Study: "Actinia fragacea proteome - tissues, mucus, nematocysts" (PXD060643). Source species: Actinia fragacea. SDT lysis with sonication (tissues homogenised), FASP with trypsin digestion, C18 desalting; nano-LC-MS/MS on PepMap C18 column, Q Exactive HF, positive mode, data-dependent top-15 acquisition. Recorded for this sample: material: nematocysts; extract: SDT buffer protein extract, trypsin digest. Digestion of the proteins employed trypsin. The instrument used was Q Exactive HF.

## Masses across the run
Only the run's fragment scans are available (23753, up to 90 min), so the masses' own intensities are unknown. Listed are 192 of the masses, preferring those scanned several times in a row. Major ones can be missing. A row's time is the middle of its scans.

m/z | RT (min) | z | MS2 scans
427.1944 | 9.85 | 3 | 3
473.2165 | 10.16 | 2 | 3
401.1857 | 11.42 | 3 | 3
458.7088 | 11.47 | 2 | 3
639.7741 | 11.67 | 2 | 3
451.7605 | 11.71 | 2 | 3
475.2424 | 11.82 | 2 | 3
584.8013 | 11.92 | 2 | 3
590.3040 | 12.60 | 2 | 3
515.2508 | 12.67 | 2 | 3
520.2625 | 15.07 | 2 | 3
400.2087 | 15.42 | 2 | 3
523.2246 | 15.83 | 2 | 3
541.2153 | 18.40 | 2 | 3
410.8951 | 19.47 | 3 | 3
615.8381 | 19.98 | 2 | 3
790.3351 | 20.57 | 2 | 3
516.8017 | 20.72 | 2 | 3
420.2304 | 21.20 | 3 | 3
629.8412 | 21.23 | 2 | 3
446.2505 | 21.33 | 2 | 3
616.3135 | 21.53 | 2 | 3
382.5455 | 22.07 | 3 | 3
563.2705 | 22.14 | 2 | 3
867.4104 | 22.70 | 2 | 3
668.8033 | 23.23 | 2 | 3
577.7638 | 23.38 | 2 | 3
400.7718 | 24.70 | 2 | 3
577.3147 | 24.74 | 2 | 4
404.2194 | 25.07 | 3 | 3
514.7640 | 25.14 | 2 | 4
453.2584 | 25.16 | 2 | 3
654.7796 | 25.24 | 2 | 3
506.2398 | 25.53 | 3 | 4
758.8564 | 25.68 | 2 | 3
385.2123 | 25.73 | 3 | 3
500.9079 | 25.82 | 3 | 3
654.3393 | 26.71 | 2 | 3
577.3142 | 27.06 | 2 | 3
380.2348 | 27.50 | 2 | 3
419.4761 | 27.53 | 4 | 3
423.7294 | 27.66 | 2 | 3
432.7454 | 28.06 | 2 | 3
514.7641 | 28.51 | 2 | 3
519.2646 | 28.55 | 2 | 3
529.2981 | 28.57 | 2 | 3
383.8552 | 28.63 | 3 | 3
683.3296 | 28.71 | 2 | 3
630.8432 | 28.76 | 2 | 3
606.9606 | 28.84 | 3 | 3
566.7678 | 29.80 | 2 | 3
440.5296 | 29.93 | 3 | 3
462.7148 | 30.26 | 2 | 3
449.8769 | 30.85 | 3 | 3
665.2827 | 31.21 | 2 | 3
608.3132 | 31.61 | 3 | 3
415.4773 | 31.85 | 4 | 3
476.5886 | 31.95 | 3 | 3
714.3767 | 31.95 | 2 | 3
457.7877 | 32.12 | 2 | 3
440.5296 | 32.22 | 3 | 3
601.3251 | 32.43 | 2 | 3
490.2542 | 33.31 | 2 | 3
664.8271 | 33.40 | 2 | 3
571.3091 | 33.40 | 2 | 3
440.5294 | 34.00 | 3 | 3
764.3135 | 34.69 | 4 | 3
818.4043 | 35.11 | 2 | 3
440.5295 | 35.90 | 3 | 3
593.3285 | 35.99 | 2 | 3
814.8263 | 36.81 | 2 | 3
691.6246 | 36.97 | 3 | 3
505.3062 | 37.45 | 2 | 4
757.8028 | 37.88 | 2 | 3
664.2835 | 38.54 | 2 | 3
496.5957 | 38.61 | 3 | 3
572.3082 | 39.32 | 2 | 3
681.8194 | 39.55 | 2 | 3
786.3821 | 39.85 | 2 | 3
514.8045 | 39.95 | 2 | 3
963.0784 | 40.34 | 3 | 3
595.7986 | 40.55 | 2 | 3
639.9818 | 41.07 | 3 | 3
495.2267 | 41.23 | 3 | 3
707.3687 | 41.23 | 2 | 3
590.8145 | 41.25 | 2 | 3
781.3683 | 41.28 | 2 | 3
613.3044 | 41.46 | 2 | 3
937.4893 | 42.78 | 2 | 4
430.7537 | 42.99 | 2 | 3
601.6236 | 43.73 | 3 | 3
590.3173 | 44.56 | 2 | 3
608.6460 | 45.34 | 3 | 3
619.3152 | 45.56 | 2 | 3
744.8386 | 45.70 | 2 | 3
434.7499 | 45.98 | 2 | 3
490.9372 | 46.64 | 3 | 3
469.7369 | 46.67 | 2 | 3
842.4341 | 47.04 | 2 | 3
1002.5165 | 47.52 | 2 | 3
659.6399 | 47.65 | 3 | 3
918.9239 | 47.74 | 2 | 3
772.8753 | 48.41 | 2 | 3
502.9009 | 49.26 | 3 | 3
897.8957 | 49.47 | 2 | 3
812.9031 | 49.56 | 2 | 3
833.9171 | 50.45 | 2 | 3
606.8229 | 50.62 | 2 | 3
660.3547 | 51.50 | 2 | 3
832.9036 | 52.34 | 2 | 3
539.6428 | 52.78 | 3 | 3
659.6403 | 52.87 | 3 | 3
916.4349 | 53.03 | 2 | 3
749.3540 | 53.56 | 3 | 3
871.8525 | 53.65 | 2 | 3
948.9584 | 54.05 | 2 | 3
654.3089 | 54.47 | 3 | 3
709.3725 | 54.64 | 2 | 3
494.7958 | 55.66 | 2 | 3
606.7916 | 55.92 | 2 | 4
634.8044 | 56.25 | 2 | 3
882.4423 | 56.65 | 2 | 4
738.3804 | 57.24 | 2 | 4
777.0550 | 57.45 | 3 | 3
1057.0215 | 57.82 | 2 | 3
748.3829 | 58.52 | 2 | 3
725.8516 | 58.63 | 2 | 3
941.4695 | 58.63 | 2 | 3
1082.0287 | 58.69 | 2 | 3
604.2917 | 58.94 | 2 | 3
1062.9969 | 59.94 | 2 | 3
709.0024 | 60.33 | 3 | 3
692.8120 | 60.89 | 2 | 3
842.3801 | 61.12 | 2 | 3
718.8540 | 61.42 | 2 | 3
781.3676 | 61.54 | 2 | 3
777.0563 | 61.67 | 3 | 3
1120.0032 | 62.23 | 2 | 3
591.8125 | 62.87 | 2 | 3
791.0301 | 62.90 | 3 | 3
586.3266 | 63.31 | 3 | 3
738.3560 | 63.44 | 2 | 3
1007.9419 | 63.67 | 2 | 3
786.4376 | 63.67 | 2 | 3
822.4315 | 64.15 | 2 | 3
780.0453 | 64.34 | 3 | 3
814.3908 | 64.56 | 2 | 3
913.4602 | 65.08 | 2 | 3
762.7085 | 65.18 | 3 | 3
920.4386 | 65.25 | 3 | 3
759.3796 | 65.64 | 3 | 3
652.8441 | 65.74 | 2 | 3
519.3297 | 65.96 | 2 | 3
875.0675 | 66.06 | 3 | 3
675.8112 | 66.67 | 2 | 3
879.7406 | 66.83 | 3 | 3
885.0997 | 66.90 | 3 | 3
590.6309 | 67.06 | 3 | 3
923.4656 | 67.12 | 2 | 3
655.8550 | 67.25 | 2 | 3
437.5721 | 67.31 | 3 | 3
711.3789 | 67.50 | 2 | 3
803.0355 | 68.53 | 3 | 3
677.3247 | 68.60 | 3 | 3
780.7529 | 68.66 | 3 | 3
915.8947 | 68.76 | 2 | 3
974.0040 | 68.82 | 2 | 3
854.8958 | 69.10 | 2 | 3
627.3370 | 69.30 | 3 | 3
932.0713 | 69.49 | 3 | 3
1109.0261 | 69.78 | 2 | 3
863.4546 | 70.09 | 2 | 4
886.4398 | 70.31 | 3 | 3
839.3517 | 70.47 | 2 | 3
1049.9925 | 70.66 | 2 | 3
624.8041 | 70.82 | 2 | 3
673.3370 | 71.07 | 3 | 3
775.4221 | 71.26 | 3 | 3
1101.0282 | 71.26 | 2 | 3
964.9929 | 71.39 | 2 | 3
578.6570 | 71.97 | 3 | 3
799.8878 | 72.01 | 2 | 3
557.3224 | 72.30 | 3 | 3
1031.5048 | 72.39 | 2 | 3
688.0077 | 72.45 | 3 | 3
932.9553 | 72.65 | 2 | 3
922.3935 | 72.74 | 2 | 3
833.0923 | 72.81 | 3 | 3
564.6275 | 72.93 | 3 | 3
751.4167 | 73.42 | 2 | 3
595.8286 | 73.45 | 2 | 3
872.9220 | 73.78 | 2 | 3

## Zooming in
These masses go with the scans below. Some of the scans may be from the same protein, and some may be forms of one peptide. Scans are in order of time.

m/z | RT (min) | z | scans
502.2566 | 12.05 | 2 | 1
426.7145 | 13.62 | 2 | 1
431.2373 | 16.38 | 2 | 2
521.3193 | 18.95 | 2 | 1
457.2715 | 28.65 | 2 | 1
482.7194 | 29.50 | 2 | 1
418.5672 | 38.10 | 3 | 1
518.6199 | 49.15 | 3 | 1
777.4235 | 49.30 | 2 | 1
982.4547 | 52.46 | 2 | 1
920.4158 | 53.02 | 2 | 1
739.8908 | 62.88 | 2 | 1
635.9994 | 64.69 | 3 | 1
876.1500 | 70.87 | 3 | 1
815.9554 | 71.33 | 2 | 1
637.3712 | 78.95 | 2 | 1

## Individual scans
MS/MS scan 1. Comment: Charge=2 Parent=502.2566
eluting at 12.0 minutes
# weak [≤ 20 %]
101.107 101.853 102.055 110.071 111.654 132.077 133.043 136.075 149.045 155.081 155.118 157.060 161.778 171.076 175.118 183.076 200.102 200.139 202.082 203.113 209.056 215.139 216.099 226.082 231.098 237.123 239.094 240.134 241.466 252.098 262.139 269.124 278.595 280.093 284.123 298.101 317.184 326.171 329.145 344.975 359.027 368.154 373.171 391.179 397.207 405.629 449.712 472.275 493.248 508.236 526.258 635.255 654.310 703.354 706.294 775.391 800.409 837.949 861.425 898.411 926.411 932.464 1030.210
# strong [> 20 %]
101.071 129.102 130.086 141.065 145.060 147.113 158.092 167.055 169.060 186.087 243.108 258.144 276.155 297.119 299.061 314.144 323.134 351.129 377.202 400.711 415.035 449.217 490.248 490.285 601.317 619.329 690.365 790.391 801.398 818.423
Best candidate: ANQAELTEK
Estimated probability: 99%
Annotated peaks: 690.365 [y6], 619.329 [y5], 186.087 [b2], 490.285 [y4], 169.060 [b2-17], 129.102 [y1-18], 147.113 [y1], 377.202 [y3], 101.071 [imm. Q], 801.398 [y7-17], 818.423 [y7], 400.711 [y7-18^2], 601.317 [y5-18], 297.119 [b3-17], 276.155 [y2], 130.086 [y1-17], 158.092 [a2], 243.108 [internal NQ], 258.144 [y2-18], 314.144 [b3], 800.409 [y7-18], 102.055 [imm. E], 368.154 [b4-17], 472.275 [y4-18], 200.102 [internal QA], 231.098 [internal TE], 329.145 [internal QAE], 101.107 [imm. K], 215.139 [internal LT], 932.464 [y8], 493.248 [precursor-18^2]

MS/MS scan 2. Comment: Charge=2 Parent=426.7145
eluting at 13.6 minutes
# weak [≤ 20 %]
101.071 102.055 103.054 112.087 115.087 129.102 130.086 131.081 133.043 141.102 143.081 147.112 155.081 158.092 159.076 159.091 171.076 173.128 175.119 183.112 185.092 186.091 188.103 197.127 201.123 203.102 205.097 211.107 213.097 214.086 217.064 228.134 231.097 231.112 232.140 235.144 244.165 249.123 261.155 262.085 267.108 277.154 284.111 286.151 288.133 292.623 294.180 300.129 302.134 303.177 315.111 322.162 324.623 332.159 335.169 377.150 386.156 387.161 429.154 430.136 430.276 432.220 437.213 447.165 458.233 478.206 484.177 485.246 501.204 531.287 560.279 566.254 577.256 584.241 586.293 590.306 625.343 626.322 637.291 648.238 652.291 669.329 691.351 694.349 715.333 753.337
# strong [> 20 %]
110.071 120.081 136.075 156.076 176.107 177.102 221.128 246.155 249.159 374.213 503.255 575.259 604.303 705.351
Best candidate: FTTEAAGR
Estimated probability: 99%
Annotated peaks: 120.081 [imm. F], 604.303 [y6], 374.213 [y4], 221.128 [a2], 503.255 [y5], 705.351 [y7], 175.119 [y1], 231.112 [b2-18], 303.177 [y3], 249.123 [b2], 158.092 [y1-17], 102.055 [imm. E], 286.151 [y3-17], 302.134 [internal TEA], 485.246 [y5-18], 232.140 [y2], 112.087 [imm. R-17], 332.159 [b3-18], 586.293 [y6-18]

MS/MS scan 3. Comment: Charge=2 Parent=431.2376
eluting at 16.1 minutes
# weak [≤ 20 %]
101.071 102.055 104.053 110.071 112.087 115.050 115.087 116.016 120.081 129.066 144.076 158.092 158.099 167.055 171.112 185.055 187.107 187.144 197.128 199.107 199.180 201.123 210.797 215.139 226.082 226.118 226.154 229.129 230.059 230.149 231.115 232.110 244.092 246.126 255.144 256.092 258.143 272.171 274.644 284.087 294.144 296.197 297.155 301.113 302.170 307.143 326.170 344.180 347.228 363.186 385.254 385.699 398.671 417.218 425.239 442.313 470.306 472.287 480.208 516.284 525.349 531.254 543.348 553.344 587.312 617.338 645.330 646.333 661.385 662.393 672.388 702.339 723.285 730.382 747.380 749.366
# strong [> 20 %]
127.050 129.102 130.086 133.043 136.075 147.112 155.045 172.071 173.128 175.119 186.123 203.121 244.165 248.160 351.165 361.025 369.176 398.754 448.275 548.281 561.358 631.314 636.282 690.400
Best candidate: GNELTVTK
Estimated probability: 99%
Annotated peaks: 129.102 [y1-18], 448.275 [y4], 248.160 [y2], 147.112 [y1], 172.071 [b2], 690.400 [y6], 561.358 [y5], 130.086 [y1-17], 155.045 [b2-17], 284.087 [b3-17], 347.228 [y3], 230.149 [y2-18], 102.055 [imm. E], 326.170 [internal ELT-18], 301.113 [b3], 672.388 [y6-18], 144.076 [a2], 302.170 [internal TVT], 344.180 [internal ELT], 543.348 [y5-18]

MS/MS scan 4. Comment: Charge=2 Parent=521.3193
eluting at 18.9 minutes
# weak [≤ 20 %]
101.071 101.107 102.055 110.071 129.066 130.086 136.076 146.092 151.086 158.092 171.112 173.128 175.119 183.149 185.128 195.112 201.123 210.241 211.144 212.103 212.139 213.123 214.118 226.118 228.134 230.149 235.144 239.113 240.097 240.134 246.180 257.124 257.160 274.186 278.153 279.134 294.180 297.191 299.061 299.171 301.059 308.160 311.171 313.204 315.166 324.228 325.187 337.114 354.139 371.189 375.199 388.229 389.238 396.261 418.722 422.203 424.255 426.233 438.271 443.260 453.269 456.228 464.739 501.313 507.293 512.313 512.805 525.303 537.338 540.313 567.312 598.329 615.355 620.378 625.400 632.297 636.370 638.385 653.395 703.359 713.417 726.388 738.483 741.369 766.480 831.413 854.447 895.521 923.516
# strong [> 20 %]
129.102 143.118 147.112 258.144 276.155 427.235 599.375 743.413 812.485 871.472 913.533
Best candidate: KTVNPLIEK
Estimated probability: 99%
Annotated peaks: 129.102 [y1-18], 599.375 [y5], 913.533 [y8], 147.112 [y1], 812.485 [y7], 258.144 [y2-18], 276.155 [y2], 713.417 [y6], 130.086 [y1-17], 389.238 [y3], 766.480 [b7], 426.233 [b4-17], 653.395 [b6], 512.805 [precursor-17^2], 325.187 [internal NPL], 895.521 [b8], 443.260 [b4], 324.228 [internal PLI], 101.107 [a1], 102.055 [imm. E], 453.269 [internal PLIE], 315.166 [internal TVN], 230.149 [b2], 438.271 [internal NPLI], 424.255 [internal VNPL], 512.313 [precursor-18^2], 540.313 [b5], 213.123 [b2-17], 636.370 [b6-17], 212.139 [b2-18], 738.483 [a7], 311.171 [internal VNP], 625.400 [a6]

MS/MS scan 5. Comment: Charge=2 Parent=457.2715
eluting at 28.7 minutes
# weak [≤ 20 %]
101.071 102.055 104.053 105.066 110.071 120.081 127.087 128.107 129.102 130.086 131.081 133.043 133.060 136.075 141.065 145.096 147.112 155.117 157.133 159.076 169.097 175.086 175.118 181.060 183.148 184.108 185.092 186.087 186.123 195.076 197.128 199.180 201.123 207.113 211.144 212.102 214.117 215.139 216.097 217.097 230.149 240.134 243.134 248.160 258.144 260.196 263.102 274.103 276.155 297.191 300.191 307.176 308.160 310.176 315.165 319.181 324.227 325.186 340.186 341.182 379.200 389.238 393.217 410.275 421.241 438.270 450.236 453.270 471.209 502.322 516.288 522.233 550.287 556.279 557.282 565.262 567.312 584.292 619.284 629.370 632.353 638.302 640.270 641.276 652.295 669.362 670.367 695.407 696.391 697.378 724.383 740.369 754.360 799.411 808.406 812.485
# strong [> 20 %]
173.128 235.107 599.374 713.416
Compared with scan 4, the neutral mass is about 128.10 Da lighter. The peaks in common include scan 4's y1, y2, y3, y5, y6 and y7. Moved by the same mass: that scan's b4 to 315.165 (b3 here).
Best candidate: TVNPLIEK
Estimated probability: 99%
Annotated peaks: 173.128 [a2], 713.416 [y6], 599.374 [y5], 201.123 [b2], 325.186 [internal NPL], 129.102 [y1-18], 147.112 [y1], 389.238 [y3], 438.270 [internal NPLI], 212.102 [internal NP], 211.144 [internal PL], 276.155 [y2], 130.086 [y1-17], 258.144 [y2-18], 215.139 [internal IE-28], 696.391 [y6-17], 502.322 [y4], 102.055 [imm. E], 453.270 [internal PLIE], 324.227 [internal PLI], 243.134 [internal IE], 695.407 [y6-18], 315.165 [b3], 183.148 [internal PL-28], 214.117 [internal VN], 300.191 [y5^2], 812.485 [y7], 186.123 [internal VN-28], 184.108 [internal NP-28]

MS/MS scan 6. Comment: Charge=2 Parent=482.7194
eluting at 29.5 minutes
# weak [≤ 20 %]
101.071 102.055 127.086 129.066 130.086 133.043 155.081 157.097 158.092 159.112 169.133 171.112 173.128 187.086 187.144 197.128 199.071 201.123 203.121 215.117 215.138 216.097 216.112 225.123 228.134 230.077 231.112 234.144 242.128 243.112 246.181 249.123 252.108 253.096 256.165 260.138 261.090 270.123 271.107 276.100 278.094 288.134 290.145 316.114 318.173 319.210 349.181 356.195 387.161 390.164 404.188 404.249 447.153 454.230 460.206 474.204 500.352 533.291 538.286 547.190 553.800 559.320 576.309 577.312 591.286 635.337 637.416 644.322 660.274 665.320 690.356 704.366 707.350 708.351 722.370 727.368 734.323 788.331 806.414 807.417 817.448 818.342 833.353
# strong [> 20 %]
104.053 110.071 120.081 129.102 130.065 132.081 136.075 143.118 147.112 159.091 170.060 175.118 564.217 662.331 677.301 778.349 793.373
Best candidate: WTLC(+57.02)NDR
Estimated probability: 99%
Annotated peaks: 159.091 [imm. W], 677.301 [y5], 778.349 [y6], 564.217 [y4], 175.118 [y1], 404.188 [y3], 260.138 [a2], 133.043 [imm. C(cam)], 288.134 [b2], 270.123 [b2-18], 474.204 [precursor-17^2], 547.190 [y4-17], 290.145 [y2], 158.092 [y1-17], 660.274 [y5-17], 387.161 [y3-17]

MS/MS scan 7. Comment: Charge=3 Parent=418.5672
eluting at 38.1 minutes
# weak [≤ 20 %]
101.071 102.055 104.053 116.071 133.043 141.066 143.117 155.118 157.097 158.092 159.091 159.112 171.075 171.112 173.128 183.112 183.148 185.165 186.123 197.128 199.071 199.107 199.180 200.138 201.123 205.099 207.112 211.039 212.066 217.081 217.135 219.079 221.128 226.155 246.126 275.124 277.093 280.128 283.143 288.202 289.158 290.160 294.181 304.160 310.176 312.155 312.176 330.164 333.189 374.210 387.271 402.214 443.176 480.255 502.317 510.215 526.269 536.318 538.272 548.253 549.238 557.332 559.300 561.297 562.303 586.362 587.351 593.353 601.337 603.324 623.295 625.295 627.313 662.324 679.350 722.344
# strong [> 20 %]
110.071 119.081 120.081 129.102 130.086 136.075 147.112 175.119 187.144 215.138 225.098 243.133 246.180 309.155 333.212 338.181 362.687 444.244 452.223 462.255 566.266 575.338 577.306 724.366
Best candidate: HSLNNLIESVK
Estimated probability: 99%
Annotated peaks: 566.266 [b5], 575.338 [y5], 147.112 [y1], 129.102 [y1-18], 462.255 [y4], 452.223 [b4], 110.071 [imm. H], 333.212 [y3], 225.098 [b2], 130.086 [y1-17], 444.244 [y4-18], 246.180 [y2], 338.181 [b3], 549.238 [b5-17], 312.155 [internal IES-18], 330.164 [internal IES], 679.350 [b6], 538.272 [a5], 275.124 [b5-17^2], 662.324 [b6-17], 102.055 [imm. E], 548.253 [b5-18], 557.332 [y5-18]

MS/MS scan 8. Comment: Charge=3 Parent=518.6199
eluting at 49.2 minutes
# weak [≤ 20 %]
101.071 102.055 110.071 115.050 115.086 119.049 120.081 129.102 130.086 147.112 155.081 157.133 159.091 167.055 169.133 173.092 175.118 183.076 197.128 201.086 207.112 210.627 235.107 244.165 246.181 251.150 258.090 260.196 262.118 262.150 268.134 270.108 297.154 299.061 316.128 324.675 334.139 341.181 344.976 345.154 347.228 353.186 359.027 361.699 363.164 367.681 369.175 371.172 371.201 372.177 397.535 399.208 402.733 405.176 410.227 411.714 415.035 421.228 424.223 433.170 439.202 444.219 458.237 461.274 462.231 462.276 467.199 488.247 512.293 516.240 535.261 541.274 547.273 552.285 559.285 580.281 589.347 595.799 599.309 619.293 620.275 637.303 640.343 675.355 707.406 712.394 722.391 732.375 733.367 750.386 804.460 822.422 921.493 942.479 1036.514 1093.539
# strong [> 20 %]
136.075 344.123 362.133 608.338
Best candidate: GGNTHLGLPVFNTVK
Estimated probability: 99%
Annotated peaks: 608.338 [y5], 750.386 [b8], 637.303 [b7], 707.406 [y6], 402.733 [y7^2], 120.081 [imm. F], 804.460 [y7], 147.112 [y1], 129.102 [y1-18], 722.391 [a8], 110.071 [imm. H], 595.799 [b12-17^2], 130.086 [y1-17], 363.164 [internal FNT], 461.274 [y4], 345.154 [internal FNT-18], 580.281 [b6], 246.181 [y2], 467.199 [b5], 439.202 [a5], 347.228 [y3], 552.285 [a6], 559.285 [internal PVFNT], 462.231 [internal VFNT], 458.237 [internal PVFN], 620.275 [b7-17], 619.293 [b7-18], 424.223 [b9^2], 732.375 [b8-18], 733.367 [b8-17], 115.050 [b2]

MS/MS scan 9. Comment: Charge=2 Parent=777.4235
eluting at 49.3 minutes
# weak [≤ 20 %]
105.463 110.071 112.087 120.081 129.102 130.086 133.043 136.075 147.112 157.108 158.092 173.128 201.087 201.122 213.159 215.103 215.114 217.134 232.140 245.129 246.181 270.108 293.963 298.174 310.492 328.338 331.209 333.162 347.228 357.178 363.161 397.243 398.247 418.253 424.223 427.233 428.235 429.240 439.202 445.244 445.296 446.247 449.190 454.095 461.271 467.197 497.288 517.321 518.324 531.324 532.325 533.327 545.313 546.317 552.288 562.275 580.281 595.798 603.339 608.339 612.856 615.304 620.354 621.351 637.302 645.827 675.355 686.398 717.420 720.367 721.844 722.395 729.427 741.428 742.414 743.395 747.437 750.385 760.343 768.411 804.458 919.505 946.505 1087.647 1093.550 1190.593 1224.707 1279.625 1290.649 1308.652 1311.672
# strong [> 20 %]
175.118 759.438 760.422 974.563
Same neutral mass as scan 8, in a different charge state and at about the same time. Shared peaks include that scan's b8, b9^2, y1, y2, y3, y4, y5 and y7.
Best candidate: GGNTHLGLPVFNTVK
Estimated probability: 99%
Annotated peaks: 974.563 [y9], 580.281 [b6], 804.458 [y7], 750.385 [b8], 467.197 [b5], 147.112 [y1], 439.202 [a5], 129.102 [y1-18], 1087.647 [y10], 552.288 [a6], 946.505 [b10], 1190.593 [b12-17], 120.081 [imm. F], 246.181 [y2], 608.339 [y5], 595.798 [b12-17^2], 1224.707 [y11], 637.302 [b7], 110.071 [imm. H], 461.271 [y4], 768.411 [precursor-18^2], 424.223 [b9^2], 612.856 [y11^2], 449.190 [b5-18], 1290.649 [b13-18], 347.228 [y3], 562.275 [b6-18], 130.086 [y1-17], 645.827 [b13-18^2], 722.395 [a8]

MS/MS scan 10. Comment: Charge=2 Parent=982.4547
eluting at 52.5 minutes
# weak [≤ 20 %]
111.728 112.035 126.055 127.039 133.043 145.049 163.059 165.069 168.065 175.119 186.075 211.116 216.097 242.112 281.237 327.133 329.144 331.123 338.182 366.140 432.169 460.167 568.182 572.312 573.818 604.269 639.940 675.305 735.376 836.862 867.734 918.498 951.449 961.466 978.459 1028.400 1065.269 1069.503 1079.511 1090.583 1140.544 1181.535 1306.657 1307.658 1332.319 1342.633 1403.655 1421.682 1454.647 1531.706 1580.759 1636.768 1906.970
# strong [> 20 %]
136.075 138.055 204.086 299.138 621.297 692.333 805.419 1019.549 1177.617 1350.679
Best candidate: YYSQDESATLLAPGEYR selected as M+1
Estimated probability: 99%
Annotated peaks: 621.297 [y5], 692.333 [y6], 299.138 [a2], 136.075 [imm. Y], 805.419 [y7], 1177.617 [y11], 1019.549 [y9], 1421.682 [y13], 338.182 [y2], 1090.583 [y10], 918.498 [y8], 1636.768 [y15], 327.133 [b2], 1307.658 [y12 iso1], 1306.657 [y12], 175.119 [y1], 604.269 [y5-17], 331.123 [internal SQD], 216.097 [internal SQ], 675.305 [y6-17], 460.167 [internal SQDE]

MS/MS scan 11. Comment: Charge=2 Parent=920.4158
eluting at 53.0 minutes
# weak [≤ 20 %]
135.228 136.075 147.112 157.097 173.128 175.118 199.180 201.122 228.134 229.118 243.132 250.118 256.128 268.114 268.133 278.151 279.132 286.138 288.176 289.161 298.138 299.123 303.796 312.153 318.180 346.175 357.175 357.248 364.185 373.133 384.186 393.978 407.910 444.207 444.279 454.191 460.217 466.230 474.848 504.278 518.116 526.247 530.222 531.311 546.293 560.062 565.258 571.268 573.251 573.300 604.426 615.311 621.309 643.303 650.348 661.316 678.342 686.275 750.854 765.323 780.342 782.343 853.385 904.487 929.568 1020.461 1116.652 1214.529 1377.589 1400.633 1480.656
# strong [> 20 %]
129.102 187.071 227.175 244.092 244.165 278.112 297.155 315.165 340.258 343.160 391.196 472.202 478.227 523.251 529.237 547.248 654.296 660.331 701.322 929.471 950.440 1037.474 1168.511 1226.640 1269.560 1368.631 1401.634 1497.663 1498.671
Best candidate: DAGVEVTMSPAQMGSTMK
Estimated probability: 99%
Annotated peaks: 950.440 [y9], 244.092 [b3], 1037.474 [y10], 1269.560 [y12], 1168.511 [y11], 472.202 [b5], 315.165 [a4], 1368.631 [y13], 1498.671 [y14 iso1], 1497.663 [y14], 654.296 [y6], 343.160 [b4], 129.102 [y1-18], 523.251 [y5], 297.155 [internal PAQ], 187.071 [b2], 357.175 [internal AGVE], 286.138 [internal GVE], 782.343 [y7], 454.191 [b5-18], 228.134 [internal AGV], 444.207 [a5], 147.112 [y1], 466.230 [y4], 765.323 [y7-17], 571.268 [b6], 853.385 [y8], 1480.656 [y14-17], 278.151 [y2], 256.128 [internal SPA], 384.186 [internal SPAQ]

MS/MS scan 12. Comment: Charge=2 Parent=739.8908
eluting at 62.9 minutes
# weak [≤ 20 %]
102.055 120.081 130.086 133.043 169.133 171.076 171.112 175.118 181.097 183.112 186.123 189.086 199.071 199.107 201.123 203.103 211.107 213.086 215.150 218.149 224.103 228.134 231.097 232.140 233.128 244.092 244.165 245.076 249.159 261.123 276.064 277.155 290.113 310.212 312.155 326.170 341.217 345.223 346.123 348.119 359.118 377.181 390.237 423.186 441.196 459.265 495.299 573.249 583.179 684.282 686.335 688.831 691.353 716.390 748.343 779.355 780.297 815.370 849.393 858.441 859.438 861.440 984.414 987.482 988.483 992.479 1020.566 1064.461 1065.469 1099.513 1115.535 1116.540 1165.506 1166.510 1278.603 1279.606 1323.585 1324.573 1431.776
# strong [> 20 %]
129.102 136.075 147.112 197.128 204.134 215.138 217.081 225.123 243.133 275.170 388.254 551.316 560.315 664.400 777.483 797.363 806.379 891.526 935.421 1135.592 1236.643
Best candidate: ELTDENLLYIAGK
Estimated probability: 99%
Annotated peaks: 215.138 [a2], 136.075 [imm. Y], 275.170 [y3], 551.316 [y5], 388.254 [y4], 664.400 [y6], 1236.643 [y11], 204.134 [y2], 891.526 [y8], 217.081 [internal TD], 129.102 [y1-18], 147.112 [y1], 797.363 [b7-18], 1135.592 [y10], 243.133 [b2], 777.483 [y7], 225.123 [b2-18], 326.170 [b3-18], 1020.566 [y9], 245.076 [internal DE], 102.055 [a1], 130.086 [y1-17], 199.071 [internal TD-18], 441.196 [b4-18], 186.123 [y2-18], 346.123 [internal TDE], 684.282 [b6-18], 341.217 [internal NLL], 277.155 [internal LY], 359.118 [internal DEN], 189.086 [internal TD-28], 390.237 [internal LLY], 249.159 [internal LY-28], 228.134 [internal NL], 244.092 [internal EN], 815.370 [b7]
Probable second peptide in the scan: GSYC(+57.02)DPVLGTTEEDMTNLGR (3+, m/z 738.99): 175.118 [y1], 232.140 [y2], 345.223 [y3], 459.265 [y4], 560.315 [y5], 583.179 [b5], 691.353 [y6], 806.379 [y7], 935.421 [y8], 1064.461 [y9], 1165.506 [y10], 1323.585 [y12]

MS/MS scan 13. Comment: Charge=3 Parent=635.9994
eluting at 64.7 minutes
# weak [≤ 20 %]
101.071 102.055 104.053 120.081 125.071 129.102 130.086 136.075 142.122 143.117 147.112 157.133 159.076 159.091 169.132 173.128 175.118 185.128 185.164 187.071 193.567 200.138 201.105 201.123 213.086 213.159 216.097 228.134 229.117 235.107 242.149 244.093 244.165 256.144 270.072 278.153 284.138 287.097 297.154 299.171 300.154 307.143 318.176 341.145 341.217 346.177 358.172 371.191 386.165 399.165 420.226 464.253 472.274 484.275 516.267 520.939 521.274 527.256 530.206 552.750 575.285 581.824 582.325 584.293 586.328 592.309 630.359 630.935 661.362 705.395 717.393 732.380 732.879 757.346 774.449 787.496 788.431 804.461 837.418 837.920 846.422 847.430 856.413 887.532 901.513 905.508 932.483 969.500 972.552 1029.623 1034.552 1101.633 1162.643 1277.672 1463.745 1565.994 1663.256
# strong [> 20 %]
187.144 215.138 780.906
Best candidate: TIMPWDKETVIQSVMK
Estimated probability: 99%
Annotated peaks: 187.144 [a2], 215.138 [b2], 780.906 [y13^2], 104.053 [imm. M], 705.395 [y6], 147.112 [y1], 846.422 [y14^2], 278.153 [y2], 129.102 [y1-18], 284.138 [internal PW], 905.508 [y8], 464.253 [y4], 399.165 [internal PWD], 185.164 [internal VI-28], 1034.552 [y9], 592.309 [y5], 159.091 [imm. W], 101.071 [imm. Q], 256.144 [internal PW-28], 521.274 [y13^3 iso1], 732.879 [y12^2 iso1], 242.149 [internal IQ], 130.086 [y1-17], 732.380 [y12^2], 1277.672 [y11], 1162.643 [y10], 520.939 [y13^3], 213.159 [internal VI], 837.920 [y14-17^2], 575.285 [y5-17], 173.128 [internal TV-28], 341.217 [internal VIQ], 1463.745 [y12], 102.055 [imm. E], 804.461 [y7], 530.206 [internal MPWD], 582.325 [y10^2 iso1], 201.123 [internal TV], 581.824 [y10^2], 837.418 [y14-18^2], 216.097 [internal QS], 527.256 [internal PWDK], 757.346 [internal PWDKET], 346.177 [b3]
Probable second peptide in the scan: GNDVIIMLVGNK (2+, m/z 636.85): 287.097 [b3], 318.176 [y3], 386.165 [b4], 661.362 [y6], 774.449 [y7], 887.532 [y8], 1101.633 [y10]

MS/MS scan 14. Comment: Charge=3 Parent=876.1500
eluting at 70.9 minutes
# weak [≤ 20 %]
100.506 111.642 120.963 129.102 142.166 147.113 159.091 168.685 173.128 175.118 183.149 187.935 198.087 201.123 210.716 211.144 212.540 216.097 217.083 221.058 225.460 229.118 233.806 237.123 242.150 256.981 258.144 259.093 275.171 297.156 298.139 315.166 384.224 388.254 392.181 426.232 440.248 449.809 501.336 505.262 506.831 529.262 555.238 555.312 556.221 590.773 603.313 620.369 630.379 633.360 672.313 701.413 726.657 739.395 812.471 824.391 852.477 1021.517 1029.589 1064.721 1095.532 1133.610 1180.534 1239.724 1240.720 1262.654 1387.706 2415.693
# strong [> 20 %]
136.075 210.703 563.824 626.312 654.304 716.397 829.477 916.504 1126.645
Best candidate: QSVEEVPVKDYILPLSQAEILQK
Estimated probability: 99%
Annotated peaks: 1126.645 [y10], 829.477 [y7], 716.397 [internal PVKDYI], 916.504 [y8], 136.075 [imm. Y], 563.824 [y10^2], 626.312 [internal PLSQAE], 654.304 [b6-18], 183.149 [internal LP-28], 555.238 [b5-18], 1029.589 [y9], 216.097 [b2], 1240.720 [y11 iso1], 1239.724 [y11], 701.413 [y6], 1387.706 [b12], 211.144 [internal LP], 672.313 [b6], 603.313 [internal PVKDY], 129.102 [y1-18], 630.379 [y5], 147.113 [y1], 242.150 [internal LQ], 259.093 [internal EE], 275.171 [y2], 297.156 [b3-18], 505.262 [internal DYIL], 229.118 [internal VE], 201.123 [internal LS], 258.144 [y2-17], 501.336 [y4], 426.232 [internal PLSQ], 392.181 [internal DYI], 388.254 [y3], 173.128 [internal LS-28], 315.166 [b3], 440.248 [internal PVKD], 556.221 [b5-17], 555.312 [y10-17^2], 298.139 [b3-17], 620.369 [y11^2], 198.087 [b2-18]

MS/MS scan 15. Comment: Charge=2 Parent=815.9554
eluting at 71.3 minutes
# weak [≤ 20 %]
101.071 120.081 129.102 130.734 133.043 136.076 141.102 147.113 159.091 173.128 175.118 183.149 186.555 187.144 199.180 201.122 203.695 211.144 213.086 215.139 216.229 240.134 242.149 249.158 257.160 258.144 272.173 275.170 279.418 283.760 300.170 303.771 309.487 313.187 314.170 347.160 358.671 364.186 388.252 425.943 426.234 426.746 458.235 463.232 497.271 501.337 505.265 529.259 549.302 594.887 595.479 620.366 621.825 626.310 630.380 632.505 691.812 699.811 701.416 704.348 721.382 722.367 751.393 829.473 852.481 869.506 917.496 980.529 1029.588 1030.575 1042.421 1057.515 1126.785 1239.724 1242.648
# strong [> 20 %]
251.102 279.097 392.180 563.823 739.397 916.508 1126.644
Relative to scan 14, the neutral mass is about 995.53 Da lighter. Shared peaks include scan 14's y6, y7, y8, y9, y10, y10^2, y11 and y11^2. Moved by the same mass: scan 14's b12 to 392.180 (b3 here).
Best candidate: DYILPLSQAEILQK
Estimated probability: 99%
Annotated peaks: 279.097 [b2], 1126.644 [y10], 392.180 [b3], 251.102 [a2], 916.508 [y8], 563.823 [y10^2], 626.310 [internal PLSQAE], 1239.724 [y11], 183.149 [internal LP-28], 258.144 [y2-17], 211.144 [internal LP], 620.366 [y11^2], 364.186 [a3], 1029.588 [y9], 701.416 [y6], 388.252 [y3], 275.170 [y2], 101.071 [imm. Q], 147.113 [y1], 501.337 [y4], 136.076 [imm. Y], 497.271 [internal PLSQA], 630.380 [y5], 505.265 [b4], 201.122 [internal LS], 426.234 [internal PLSQ], 257.160 [y2-18], 129.102 [y1-18], 173.128 [internal LS-28], 829.473 [y7], 314.170 [internal AEI], 242.149 [internal LQ]

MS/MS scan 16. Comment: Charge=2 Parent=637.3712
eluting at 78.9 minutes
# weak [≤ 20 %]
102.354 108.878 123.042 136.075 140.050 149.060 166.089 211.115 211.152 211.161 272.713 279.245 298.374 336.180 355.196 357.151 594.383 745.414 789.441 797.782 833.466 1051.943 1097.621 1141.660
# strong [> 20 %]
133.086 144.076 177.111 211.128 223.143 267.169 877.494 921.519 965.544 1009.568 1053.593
Best candidate: no peptide assigned

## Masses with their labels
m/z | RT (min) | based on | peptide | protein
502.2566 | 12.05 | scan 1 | ANQAELTEK | Signal transducer and activator of transcription (A0A6P8H7A5)
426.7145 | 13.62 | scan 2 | FTTEAAGR | Signal transducer and activator of transcription (A0A6P8H7A5)
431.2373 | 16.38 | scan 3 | GNELTVTK | Signal transducer and activator of transcription (A0A6P8H7A5)
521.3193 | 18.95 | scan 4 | KTVNPLIEK | 60S ribosomal protein L7a (A0A6P8I3M9)
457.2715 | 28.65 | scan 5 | TVNPLIEK | 60S ribosomal protein L7a (A0A6P8I3M9)
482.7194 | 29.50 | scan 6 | WTLC(+57.02)NDR | Signal transducer and activator of transcription (A0A6P8H7A5)
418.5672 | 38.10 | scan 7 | HSLNNLIESVK | 60S ribosomal protein L7a (A0A6P8I3M9)
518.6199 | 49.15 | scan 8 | GGNTHLGLPVFNTVK | Succinate--CoA ligase [ADP/GDP-forming] subunit alpha, mitochondrial (A0A6P8J9G9)
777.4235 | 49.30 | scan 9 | GGNTHLGLPVFNTVK | Succinate--CoA ligase [ADP/GDP-forming] subunit alpha, mitochondrial (A0A6P8J9G9)
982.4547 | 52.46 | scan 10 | YYSQDESATLLAPGEYR selected as M+1 | Signal transducer and activator of transcription (A0A6P8H7A5)
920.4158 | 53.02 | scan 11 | DAGVEVTMSPAQMGSTMK | Succinate--CoA ligase [ADP/GDP-forming] subunit alpha, mitochondrial (A0A6P8J9G9)
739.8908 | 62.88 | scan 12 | ELTDENLLYIAGK | Signal transducer and activator of transcription (A0A6P8H7A5)
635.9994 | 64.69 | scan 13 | TIMPWDKETVIQSVMK | 2-oxoisovalerate dehydrogenase subunit beta, mitochondrial (A0A6P8HDI8)
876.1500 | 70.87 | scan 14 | QSVEEVPVKDYILPLSQAEILQK | 2-oxoisovalerate dehydrogenase subunit beta, mitochondrial (A0A6P8HDI8)
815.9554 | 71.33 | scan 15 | DYILPLSQAEILQK | 2-oxoisovalerate dehydrogenase subunit beta, mitochondrial (A0A6P8HDI8)
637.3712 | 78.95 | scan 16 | unassigned | -

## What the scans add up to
- Scans 1, 2, 3, 6, 10 and 12: 6 peptides of Signal transducer and activator of transcription (LOC116286281, A0A6P8H7A5, Actinia tenebrosa). These scans cover residues 118-125, 224-240, 530-549 and 695-711 of its 836 residues.
- Scans 4, 5 and 7: 3 peptides of 60S ribosomal protein L7a (LOC116298215, A0A6P8I3M9, Actinia tenebrosa). These scans cover residues 26-34 and 213-223 of its 263 residues.
- Scans 8, 9 and 11: 2 peptides of Succinate--CoA ligase [ADP/GDP-forming] subunit alpha, mitochondrial (LOC116307395, A0A6P8J9G9, Actinia tenebrosa). These scans cover residues 75-89 and 304-321 of its 332 residues.
- Scans 13, 14 and 15: 3 peptides of 2-oxoisovalerate dehydrogenase subunit beta, mitochondrial (LOC116290261, A0A6P8HDI8, Actinia tenebrosa). These scans cover residues 237-259 and 297-312 of its 383 residues.